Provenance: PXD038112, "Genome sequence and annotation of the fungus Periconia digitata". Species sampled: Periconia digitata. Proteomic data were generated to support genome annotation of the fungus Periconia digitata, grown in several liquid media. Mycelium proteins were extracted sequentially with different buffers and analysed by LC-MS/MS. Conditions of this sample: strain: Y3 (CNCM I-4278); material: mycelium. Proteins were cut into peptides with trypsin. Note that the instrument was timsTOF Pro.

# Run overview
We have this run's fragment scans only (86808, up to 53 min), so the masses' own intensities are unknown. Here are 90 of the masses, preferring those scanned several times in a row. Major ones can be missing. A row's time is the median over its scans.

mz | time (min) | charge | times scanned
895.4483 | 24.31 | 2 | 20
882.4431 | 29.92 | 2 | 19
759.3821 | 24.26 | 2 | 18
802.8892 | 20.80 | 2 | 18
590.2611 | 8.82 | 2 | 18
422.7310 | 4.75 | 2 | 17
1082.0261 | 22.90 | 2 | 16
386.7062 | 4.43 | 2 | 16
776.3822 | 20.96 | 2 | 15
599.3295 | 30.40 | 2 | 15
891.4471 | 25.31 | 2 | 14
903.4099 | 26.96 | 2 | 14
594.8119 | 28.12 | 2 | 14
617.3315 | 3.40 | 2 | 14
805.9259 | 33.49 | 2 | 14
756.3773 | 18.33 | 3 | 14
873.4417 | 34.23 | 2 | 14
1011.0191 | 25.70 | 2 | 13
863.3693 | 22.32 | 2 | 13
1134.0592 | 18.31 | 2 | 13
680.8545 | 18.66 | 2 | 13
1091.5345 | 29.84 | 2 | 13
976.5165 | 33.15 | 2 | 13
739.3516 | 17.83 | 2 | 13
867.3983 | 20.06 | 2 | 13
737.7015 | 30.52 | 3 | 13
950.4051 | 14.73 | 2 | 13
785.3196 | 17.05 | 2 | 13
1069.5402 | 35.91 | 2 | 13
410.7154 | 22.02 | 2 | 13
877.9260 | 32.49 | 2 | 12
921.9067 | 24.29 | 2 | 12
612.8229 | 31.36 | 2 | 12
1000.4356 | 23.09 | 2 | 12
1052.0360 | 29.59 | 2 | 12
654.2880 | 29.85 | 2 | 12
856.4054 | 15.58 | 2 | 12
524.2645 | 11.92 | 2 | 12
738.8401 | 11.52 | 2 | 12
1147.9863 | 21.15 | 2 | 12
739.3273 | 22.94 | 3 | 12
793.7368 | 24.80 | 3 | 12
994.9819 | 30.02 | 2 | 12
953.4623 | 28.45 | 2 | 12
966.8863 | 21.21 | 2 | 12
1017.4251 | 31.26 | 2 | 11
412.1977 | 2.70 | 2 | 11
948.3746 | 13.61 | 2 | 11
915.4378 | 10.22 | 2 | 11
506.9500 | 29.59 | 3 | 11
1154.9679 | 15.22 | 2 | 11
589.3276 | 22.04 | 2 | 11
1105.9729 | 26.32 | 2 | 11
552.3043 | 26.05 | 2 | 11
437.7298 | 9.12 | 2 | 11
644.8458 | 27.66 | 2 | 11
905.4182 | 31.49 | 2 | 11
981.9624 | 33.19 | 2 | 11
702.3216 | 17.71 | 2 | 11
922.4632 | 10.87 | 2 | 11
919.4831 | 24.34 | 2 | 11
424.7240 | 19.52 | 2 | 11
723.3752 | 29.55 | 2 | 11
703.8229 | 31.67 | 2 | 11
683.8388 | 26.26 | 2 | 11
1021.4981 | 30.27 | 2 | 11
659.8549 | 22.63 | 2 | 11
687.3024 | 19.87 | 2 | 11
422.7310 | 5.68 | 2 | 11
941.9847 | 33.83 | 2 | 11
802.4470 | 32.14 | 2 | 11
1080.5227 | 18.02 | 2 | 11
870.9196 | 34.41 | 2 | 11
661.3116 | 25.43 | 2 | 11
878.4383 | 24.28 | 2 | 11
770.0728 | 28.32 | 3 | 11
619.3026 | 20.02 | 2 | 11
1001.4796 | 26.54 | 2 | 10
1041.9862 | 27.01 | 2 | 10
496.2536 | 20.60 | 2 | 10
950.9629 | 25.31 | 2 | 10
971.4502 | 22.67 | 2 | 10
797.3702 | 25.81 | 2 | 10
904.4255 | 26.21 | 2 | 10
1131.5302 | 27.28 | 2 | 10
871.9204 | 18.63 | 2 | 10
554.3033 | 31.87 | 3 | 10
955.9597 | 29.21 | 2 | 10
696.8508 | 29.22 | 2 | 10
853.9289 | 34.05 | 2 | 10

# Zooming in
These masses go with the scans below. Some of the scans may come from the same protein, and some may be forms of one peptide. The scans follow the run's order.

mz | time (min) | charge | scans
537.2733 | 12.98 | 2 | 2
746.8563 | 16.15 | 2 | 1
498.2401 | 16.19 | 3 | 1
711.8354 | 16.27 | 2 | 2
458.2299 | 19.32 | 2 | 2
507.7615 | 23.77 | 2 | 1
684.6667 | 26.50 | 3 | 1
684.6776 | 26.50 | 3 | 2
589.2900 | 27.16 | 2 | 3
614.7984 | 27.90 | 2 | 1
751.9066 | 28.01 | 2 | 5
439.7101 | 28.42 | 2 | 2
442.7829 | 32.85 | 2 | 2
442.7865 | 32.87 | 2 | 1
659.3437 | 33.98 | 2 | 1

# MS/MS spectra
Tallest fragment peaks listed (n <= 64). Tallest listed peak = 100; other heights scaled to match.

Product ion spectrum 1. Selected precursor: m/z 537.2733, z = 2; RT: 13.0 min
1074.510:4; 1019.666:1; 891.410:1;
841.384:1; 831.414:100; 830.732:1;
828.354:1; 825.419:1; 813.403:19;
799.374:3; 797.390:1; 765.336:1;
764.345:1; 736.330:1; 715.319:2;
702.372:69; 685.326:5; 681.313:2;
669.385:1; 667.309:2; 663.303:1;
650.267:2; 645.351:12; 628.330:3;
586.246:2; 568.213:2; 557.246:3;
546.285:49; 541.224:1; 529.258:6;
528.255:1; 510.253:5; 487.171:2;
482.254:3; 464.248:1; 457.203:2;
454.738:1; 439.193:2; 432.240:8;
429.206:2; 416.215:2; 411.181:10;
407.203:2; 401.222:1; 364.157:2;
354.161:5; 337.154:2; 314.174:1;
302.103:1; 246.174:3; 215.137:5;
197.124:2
Fragment matches: y4 = 432.240, y5 +N = 546.285, y6 +V = 645.351, y7 +G = 702.372, y8 +E = 831.414, y8^2 = 416.215, b5 = 528.255, y5-NH3 = 529.258, y6-NH3 = 628.330, y6-H2O^2 = 314.174, y8-H2O = 813.403, y8-H2O^2 = 407.203, b3-H2O = 354.161, b4-H2O = 411.181, b5-H2O = 510.253, b7-H2O = 681.313, a2 = 215.137
Top hit: EIEGVNGEVK (prob. 99%)

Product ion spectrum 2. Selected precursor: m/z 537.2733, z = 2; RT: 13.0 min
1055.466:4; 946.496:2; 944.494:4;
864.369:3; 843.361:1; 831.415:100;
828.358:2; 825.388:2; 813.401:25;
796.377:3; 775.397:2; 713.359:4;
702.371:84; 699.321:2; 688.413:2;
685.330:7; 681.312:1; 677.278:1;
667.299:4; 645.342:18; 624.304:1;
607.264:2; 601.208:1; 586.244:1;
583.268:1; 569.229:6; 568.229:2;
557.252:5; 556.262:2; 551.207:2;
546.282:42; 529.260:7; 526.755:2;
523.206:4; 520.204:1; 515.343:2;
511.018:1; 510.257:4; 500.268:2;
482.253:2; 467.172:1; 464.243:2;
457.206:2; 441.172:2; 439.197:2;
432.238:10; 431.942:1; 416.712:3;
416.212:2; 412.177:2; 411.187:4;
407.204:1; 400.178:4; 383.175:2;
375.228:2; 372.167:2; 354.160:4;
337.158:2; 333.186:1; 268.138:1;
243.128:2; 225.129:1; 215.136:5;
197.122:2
The same precursor as scan 1 and at about the same time. Shared peaks include that scan's y4, y5, y6, y7, y8 and y8^2.
Fragment matches: y3 +EVK = 375.228, y4 +G = 432.238, y5 +N = 546.282, y6 +V = 645.342, y7 +G = 702.371, y8 +E = 831.415, y8^2 = 416.212, y9 +I = 944.494, b2 +EI = 243.128, b3 +E = 372.167, b7 = 699.321, b8 +E = 828.358, y5-NH3 = 529.260, y8-H2O = 813.401, y8-H2O^2 = 407.204, y9-NH3^2 = 464.243, b3-H2O = 354.160, b4-H2O = 411.187, b5-H2O = 510.257, b6-H2O = 624.304, b7-H2O = 681.312, a2 = 215.136, internal EGVN = 400.178
Top hit: EIEGVNGEVK (prob. 99%)

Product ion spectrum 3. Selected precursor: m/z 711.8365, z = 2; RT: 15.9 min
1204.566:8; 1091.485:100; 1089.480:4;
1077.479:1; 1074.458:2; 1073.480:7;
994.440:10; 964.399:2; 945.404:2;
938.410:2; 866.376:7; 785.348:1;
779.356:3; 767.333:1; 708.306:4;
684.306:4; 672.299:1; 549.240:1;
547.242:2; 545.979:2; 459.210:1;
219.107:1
Fragment matches: y5 = 708.306, y6 +A = 779.356, y7 +S = 866.376, y9 +GA = 994.440, y10 +P = 1091.485, y11 +I = 1204.566, b2 +AF = 219.107, y10-H2O = 1073.480, y10-NH3 = 1074.458
Top hit: AFIPGASAYHTC[+57.0215]K (prob. 99%)

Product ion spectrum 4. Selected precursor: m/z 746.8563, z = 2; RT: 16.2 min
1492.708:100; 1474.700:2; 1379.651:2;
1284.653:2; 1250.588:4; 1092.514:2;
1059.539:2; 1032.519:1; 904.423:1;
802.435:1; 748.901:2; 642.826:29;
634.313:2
Fragment matches: y8 = 904.423, y9 +K = 1032.519, y11 +SM = 1250.588, b9 = 1059.539, precursor = 1492.708
Top hit: LESMKEEIVDGDK (prob. 90%)

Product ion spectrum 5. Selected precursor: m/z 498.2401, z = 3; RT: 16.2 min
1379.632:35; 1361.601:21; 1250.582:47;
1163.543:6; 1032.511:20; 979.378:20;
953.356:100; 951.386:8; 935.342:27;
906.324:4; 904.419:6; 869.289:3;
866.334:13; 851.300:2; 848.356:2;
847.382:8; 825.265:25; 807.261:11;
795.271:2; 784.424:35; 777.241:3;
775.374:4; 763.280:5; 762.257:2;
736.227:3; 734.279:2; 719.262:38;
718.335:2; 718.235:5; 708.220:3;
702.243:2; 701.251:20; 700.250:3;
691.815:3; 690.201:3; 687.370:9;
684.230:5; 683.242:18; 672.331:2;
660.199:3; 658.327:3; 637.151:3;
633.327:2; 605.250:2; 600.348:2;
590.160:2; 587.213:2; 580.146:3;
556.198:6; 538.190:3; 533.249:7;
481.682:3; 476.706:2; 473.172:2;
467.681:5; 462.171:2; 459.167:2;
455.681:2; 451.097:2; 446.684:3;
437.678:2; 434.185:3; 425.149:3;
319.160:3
Same neutral mass as scan 4, in a different charge state and at about the same time. The peaks in common include scan 4's y8, y9 and y11.
Fragment matches: y3 +GDK = 319.160, y4 +D = 434.185, y5 +V = 533.249, y7 +EI = 775.374, y8 +E = 904.419, y9 +K = 1032.511, y10 +M = 1163.543, y11 +S = 1250.582, y12 +E = 1379.632, b6 = 718.335, b7 +E = 847.382, y12-H2O = 1361.601
Top hit: LESMKEEIVDGDK (prob. 99%)

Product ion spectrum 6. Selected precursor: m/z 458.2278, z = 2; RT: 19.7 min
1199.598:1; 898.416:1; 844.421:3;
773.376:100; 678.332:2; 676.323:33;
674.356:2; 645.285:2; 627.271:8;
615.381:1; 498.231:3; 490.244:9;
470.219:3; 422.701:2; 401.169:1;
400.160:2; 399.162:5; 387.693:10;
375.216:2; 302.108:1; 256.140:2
Fragment matches: y4 = 490.244, y5 +W = 676.323, y6 +P = 773.376, y7 +A = 844.421, internal PWDV = 498.231
Top hit: AAPWDVEK (prob. 99%)

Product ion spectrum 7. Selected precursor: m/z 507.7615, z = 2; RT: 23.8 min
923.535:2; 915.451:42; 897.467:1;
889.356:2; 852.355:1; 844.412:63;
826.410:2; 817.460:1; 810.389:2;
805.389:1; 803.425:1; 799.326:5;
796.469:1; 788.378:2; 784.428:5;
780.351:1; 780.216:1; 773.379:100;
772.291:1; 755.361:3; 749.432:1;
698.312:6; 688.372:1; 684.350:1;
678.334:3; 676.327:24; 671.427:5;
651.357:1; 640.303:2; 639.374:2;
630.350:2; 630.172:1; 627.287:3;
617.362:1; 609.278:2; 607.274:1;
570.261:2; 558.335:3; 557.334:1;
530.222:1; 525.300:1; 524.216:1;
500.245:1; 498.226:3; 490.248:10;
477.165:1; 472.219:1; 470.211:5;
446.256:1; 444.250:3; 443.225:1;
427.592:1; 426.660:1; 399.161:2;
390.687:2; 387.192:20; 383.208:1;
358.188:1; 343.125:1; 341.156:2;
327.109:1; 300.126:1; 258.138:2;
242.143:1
Compared with scan 6, the neutral mass is about 99.07 Da heavier. The peaks in common include that scan's y4, y5, y6 and y7.
Fragment matches: y4 = 490.248, y5 +W = 676.327, y6 +P = 773.379, y6^2 = 387.192, y7 +A = 844.412, y8 +A = 915.451, b6 = 640.303, y6-H2O = 755.361, y7-H2O = 826.410, internal PWD = 399.161, internal WDVE = 530.222
Top hit: VAAPWDVEK (prob. 99%)

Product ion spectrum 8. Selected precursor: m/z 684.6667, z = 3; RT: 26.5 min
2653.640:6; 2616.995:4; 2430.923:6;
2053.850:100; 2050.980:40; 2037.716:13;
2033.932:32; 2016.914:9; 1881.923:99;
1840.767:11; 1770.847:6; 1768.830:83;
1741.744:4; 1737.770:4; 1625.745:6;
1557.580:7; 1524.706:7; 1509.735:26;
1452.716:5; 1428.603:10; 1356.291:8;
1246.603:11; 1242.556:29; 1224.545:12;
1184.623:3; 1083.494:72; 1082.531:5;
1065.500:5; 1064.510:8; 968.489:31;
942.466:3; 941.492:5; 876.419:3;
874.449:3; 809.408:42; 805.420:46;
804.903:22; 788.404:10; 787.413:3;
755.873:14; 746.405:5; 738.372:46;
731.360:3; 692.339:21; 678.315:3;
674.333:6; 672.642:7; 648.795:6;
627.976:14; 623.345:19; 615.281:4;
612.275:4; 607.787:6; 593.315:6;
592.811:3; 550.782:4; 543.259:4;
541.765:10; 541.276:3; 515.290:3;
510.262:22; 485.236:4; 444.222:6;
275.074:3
Fragment matches: y7 = 746.405, y8 +Q = 874.449, y12 = 1184.623, y12^2 = 592.811, y14 +MH = 1452.716, y15 +G = 1509.735, y16^2 +V = 804.903, y17 +C[+57.0215] = 1768.830, y18 +I = 1881.923, y18^3 = 627.976, b4 = 444.222, b7 +VGM = 731.360, y17-NH3^2 = 876.419
Top hit: GIIC[+57.0215]VGMHPGGVQTQIAEGK (prob. 90%)

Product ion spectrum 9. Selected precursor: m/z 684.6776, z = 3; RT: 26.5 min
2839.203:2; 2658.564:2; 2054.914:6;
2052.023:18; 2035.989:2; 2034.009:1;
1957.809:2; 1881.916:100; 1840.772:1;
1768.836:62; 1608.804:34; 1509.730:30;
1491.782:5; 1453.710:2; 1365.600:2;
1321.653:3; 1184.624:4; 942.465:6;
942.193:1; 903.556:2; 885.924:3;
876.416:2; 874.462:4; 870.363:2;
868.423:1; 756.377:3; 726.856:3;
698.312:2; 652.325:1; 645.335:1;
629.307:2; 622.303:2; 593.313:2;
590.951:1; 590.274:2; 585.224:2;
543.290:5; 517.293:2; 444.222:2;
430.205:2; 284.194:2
Same precursor as scan 8 and at about the same time. Recurring here: scan 8's b4, y8, y12, y15, y17 and y18.
Fragment matches: y5 = 517.293, y8 +QTQ = 874.462, y12 = 1184.624, y13 +H = 1321.653, y14^2 +M = 726.856, y15 +G = 1509.730, y16 +V = 1608.804, y17 +C[+57.0215] = 1768.836, y18 +I = 1881.916, b3 +GII = 284.194, b4 +C[+57.0215] = 444.222, b5 +V = 543.290, b8 +GMH = 868.423, y13-H2O^2 = 652.325, y17-NH3^2 = 876.416, precursor = 2052.023, internal IC[+57.0215]VG = 430.205
Top hit: GIIC[+57.0215]VGMHPGGVQTQIAEGK (prob. 90%)

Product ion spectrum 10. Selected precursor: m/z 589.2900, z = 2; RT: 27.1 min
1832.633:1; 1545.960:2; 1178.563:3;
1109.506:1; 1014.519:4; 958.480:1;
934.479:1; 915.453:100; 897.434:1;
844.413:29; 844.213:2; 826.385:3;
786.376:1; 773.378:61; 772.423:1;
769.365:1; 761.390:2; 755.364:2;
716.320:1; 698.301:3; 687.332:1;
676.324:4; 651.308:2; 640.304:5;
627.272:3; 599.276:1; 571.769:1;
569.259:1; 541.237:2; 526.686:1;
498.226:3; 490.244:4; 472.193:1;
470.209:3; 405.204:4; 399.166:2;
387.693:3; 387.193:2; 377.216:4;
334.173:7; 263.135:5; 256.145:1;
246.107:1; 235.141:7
Against scan 7, the neutral mass is about 163.06 Da heavier. Shared peaks include that scan's y4, y5, y6, y6^2, y7 and y8.
Fragment matches: y4 = 490.244, y5 +W = 676.324, y6 +P = 773.378, y6^2 = 387.193, y7 +A = 844.413, y8 +A = 915.453, y9 +V = 1014.519, b2 +YV = 263.135, b3 +A = 334.173, b4 +A = 405.204, y6-H2O = 755.364, y8-H2O = 897.434, a2 = 235.141, a4 = 377.216, internal PWD = 399.166, internal PWDVE = 627.272
Top hit: YVAAPWDVEK (prob. 99%)

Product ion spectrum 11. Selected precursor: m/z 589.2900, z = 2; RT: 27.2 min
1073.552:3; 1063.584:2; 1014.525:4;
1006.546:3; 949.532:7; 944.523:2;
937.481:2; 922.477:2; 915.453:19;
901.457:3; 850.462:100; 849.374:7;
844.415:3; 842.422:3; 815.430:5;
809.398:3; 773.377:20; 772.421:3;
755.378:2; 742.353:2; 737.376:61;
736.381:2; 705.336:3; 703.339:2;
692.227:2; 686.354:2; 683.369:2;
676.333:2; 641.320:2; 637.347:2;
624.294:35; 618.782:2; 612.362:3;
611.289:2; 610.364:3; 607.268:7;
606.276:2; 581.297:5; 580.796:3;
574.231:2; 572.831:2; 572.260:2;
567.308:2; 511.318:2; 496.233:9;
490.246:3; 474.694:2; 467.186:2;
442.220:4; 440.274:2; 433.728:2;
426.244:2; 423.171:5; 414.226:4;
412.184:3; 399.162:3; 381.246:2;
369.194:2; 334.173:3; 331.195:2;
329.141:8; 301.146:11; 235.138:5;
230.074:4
Same precursor as scan 10 and at about the same time. Recurring here: scan 10's b3, y4, y5, y6, y7, y8 and y9.
Fragment matches: y4 = 490.246, y5 +W = 676.333, y6 +P = 773.377, y7 +A = 844.415, y8 +A = 915.453, y9 +V = 1014.525, b3 +YVA = 334.173, y6-H2O = 755.378
Top hit: YVAAPWDVEK (prob. 90%)
Looks chimeric with: DGGVLLQAYDK [z=2] - b3 = 230.074, b4 = 329.141, y5 = 624.294, b7 = 683.369, y6 = 737.376, y7 = 850.462, y8 = 949.532, y9 = 1006.546

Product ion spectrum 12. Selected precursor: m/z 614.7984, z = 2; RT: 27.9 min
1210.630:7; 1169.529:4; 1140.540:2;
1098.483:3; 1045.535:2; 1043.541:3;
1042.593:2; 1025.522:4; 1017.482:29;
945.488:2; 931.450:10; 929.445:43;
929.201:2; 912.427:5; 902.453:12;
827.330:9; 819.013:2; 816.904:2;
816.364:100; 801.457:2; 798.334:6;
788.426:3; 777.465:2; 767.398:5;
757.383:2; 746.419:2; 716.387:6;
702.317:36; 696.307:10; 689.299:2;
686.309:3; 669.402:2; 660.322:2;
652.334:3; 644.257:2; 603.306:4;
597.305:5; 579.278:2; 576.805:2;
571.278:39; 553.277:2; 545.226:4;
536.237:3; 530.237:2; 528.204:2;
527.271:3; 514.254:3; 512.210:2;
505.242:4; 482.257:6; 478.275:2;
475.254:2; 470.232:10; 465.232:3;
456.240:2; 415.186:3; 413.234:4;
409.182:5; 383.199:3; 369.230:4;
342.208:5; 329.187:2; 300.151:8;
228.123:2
Fragment matches: y4 = 383.199, y5 +S = 470.232, y6 +T = 571.278, y7 +M = 702.317, y8 +N = 816.364, y9 +I = 929.445, y9^2 = 465.232, y11^2 +DI = 579.278, b3 +ADI = 300.151, b4 +I = 413.234, b5 +N = 527.271, y6-H2O = 553.277, y8-H2O = 798.334, y9-NH3 = 912.427, y11-NH3 = 1140.540, internal DIIN = 456.240
Top hit: ADIINMTSVGAH (prob. 99%)

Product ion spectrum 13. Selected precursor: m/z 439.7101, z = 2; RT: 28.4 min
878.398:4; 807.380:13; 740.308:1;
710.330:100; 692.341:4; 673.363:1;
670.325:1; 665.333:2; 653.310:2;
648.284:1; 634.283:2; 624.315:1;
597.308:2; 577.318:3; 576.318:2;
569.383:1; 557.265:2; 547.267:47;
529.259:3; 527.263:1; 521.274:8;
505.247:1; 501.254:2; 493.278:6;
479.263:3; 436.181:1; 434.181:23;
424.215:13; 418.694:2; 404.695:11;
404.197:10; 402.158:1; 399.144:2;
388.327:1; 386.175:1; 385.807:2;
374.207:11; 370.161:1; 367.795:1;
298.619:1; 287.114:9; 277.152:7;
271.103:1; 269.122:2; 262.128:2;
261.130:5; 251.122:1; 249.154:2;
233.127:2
Fragment matches: y2 +MH = 287.114, y3 +F = 434.181, y4 +L = 547.267, y5 +Y = 710.330, y6 +P = 807.380, y6^2 = 404.197, y4-H2O = 529.259, internal YL = 277.152, internal PYL = 374.207, internal PYLF = 521.274
Top hit: APYLFMH (prob. 99%)

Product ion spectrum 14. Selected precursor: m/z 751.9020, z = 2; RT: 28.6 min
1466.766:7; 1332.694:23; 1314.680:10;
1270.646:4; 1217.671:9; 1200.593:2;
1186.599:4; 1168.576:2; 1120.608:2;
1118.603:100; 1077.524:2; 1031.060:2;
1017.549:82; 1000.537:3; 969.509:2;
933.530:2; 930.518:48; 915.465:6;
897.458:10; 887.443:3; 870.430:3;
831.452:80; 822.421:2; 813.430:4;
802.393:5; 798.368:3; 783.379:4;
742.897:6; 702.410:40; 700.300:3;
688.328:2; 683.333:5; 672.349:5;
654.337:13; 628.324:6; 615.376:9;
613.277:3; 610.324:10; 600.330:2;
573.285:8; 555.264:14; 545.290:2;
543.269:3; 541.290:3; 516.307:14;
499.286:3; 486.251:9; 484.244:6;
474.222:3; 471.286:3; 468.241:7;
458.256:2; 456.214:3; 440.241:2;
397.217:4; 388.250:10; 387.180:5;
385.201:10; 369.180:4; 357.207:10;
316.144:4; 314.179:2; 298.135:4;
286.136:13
Fragment matches: y4 = 388.250, y5 +Q = 516.307, y6 +V = 615.376, y7 +S = 702.410, y8 +E = 831.452, y9 +V = 930.518, y10 +S = 1017.549, y11 +T = 1118.603, y12 +V = 1217.671, y13 +D = 1332.694, b3 +AVD = 286.136, b4 +V = 385.201, b5 +T = 486.251, b6 +S = 573.285, b7 +V = 672.349, b12 = 1186.599, y5-NH3 = 499.286, y8-H2O = 813.430, y10-NH3 = 1000.537, y12-H2O^2 = 600.330, y13-H2O = 1314.680, b5-H2O = 468.241, b6-H2O = 555.264, b7-H2O = 654.337, b8-H2O = 783.379, b9-H2O = 870.430, b12-H2O = 1168.576, a5 = 458.256, a6 = 545.290, precursor-H2O^2 = 742.897
Top hit: AVDVTSVESVQALGK (prob. 99%)

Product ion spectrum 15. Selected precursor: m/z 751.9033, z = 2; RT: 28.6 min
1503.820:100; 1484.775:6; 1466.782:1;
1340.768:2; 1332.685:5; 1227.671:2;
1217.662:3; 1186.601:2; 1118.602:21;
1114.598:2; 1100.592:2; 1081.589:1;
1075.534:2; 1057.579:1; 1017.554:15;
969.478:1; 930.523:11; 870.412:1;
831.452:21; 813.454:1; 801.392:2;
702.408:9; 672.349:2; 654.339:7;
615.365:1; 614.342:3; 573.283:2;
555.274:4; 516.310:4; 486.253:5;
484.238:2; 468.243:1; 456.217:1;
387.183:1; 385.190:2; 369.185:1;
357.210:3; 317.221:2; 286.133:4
Same precursor as scan 14 and at about the same time. The peaks in common include scan 14's y5, y7, y8, y9, y10, y11, y12 and y13.
Fragment matches: y3 +LGK = 317.221, y5 +QA = 516.310, y7 +SV = 702.408, y8 +E = 831.452, y9 +V = 930.523, y10 +S = 1017.554, y11 +T = 1118.602, y12 +V = 1217.662, y13 +D = 1332.685, b3 +AVD = 286.133, b5 +VT = 486.253, b6 +S = 573.283, b7 +V = 672.349, b8 +E = 801.392, b12 = 1186.601, y8-H2O = 813.454, y11-H2O = 1100.592, b5-H2O = 468.243, b6-H2O = 555.274, b7-H2O = 654.339, b9-H2O = 870.412, b10-H2O = 969.478
Top hit: AVDVTSVESVQALGK (prob. 99%)

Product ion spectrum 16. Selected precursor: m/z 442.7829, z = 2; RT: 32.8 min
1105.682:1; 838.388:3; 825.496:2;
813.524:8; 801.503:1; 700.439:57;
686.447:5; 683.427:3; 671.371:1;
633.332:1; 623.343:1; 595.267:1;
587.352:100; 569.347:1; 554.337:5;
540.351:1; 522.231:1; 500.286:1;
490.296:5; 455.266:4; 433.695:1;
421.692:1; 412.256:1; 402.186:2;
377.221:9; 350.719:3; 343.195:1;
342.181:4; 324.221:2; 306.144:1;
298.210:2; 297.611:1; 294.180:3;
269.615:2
Fragment matches: y3 +MVK = 377.221, y4 +L = 490.296, y5 +P = 587.352, y5^2 = 294.180, y6 +L = 700.439, y6^2 = 350.719, y7 +L = 813.524, b3 +ALL = 298.210, y6-NH3 = 683.427, internal PLM = 342.181, internal LPLM = 455.266
Top hit: ALLPLMVK (prob. 99%)

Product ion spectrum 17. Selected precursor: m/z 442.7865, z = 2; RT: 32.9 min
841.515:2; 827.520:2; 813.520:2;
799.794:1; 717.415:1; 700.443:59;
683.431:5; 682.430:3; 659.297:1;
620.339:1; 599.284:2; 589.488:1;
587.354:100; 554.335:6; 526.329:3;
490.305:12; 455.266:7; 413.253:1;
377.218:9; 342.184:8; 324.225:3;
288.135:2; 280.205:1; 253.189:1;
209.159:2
Same precursor as scan 16 and at about the same time. Shared peaks include that scan's y3, y4, y5, y6 and y7.
Fragment matches: y3 +MVK = 377.218, y4 +L = 490.305, y5 +P = 587.354, y6 +L = 700.443, y7 +L = 813.520, internal LLP = 324.225, internal PLM = 342.184, internal LPLM = 455.266
Top hit: ALLPLMVK (prob. 99%)

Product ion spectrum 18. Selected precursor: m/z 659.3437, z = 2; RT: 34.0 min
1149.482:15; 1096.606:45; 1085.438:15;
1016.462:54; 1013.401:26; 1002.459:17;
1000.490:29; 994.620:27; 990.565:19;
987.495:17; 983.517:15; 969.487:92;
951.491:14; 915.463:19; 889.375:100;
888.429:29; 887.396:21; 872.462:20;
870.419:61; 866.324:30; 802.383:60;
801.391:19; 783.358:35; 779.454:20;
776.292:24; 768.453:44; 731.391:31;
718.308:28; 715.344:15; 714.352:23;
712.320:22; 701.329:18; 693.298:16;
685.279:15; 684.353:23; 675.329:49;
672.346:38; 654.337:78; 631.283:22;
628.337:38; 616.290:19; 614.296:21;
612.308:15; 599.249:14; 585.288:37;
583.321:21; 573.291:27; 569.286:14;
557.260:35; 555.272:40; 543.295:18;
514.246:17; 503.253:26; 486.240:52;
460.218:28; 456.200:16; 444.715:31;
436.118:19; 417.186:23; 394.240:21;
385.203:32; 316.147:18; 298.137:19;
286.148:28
Compared with scan 14, the neutral mass is about 185.12 Da lighter. Shared peaks include scan 14's b4, b6 and b7.
Fragment matches: b4 = 385.203, b6 +TS = 573.291, b7 +V = 672.346, b8 +E = 801.391, b9 +S = 888.429, b10 +V = 987.495, y6-H2O = 628.337, y9-H2O = 915.463, b6-H2O = 555.272, b7-H2O = 654.337, b9-H2O = 870.419, b10-H2O = 969.487, internal DVT-H2O = 298.137, internal DVT = 316.147
Top hit: AVDVTSVESVQAL (prob. 99%)

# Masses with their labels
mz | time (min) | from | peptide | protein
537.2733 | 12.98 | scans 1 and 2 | EIEGVNGEVK | Uncharacterized protein (A0A9W4UV03)
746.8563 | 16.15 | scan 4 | LESMKEEIVDGDK | Uncharacterized protein (A0A9W4UV03)
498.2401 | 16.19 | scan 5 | LESMKEEIVDGDK | Uncharacterized protein (A0A9W4UV03)
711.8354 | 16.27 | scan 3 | AFIPGASAYHTC[+57.0215]K | Uncharacterized protein (A0A9W4UV03)
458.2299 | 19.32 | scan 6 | AAPWDVEK | Uncharacterized protein (A0A9W4UV03)
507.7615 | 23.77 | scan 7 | VAAPWDVEK | Uncharacterized protein (A0A9W4UV03)
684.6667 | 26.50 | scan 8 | GIIC[+57.0215]VGMHPGGVQTQIAEGK | Uncharacterized protein (A0A9W4UV03)
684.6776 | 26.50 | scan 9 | GIIC[+57.0215]VGMHPGGVQTQIAEGK | Uncharacterized protein (A0A9W4UV03)
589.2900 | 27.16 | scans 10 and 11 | YVAAPWDVEK | Uncharacterized protein (A0A9W4UV03)
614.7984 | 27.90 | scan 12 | ADIINMTSVGAH | Uncharacterized protein (A0A9W4UV03)
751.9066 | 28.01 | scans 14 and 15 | AVDVTSVESVQALGK | Uncharacterized protein (A0A9W4UV03)
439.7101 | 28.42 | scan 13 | APYLFMH | Uncharacterized protein (A0A9W4UV03)
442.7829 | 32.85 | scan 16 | ALLPLMVK | Uncharacterized protein (A0A9W4UV03)
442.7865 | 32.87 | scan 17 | ALLPLMVK | Uncharacterized protein (A0A9W4UV03)
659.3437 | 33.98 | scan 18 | AVDVTSVESVQAL | Uncharacterized protein (A0A9W4UV03)

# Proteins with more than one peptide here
- Scans 1, 2, 3, 4, 5, 6, 7, 8, 9, 10, 11, 12, 13, 14, 15, 16, 17 and 18: 12 peptides of Uncharacterized protein (PDIGIT_LOCUS15170, A0A9W4UV03). These scans cover residues 162-171, 176-190, 233-247, 256-280, 298-317 and 350-372 of its 379 residues.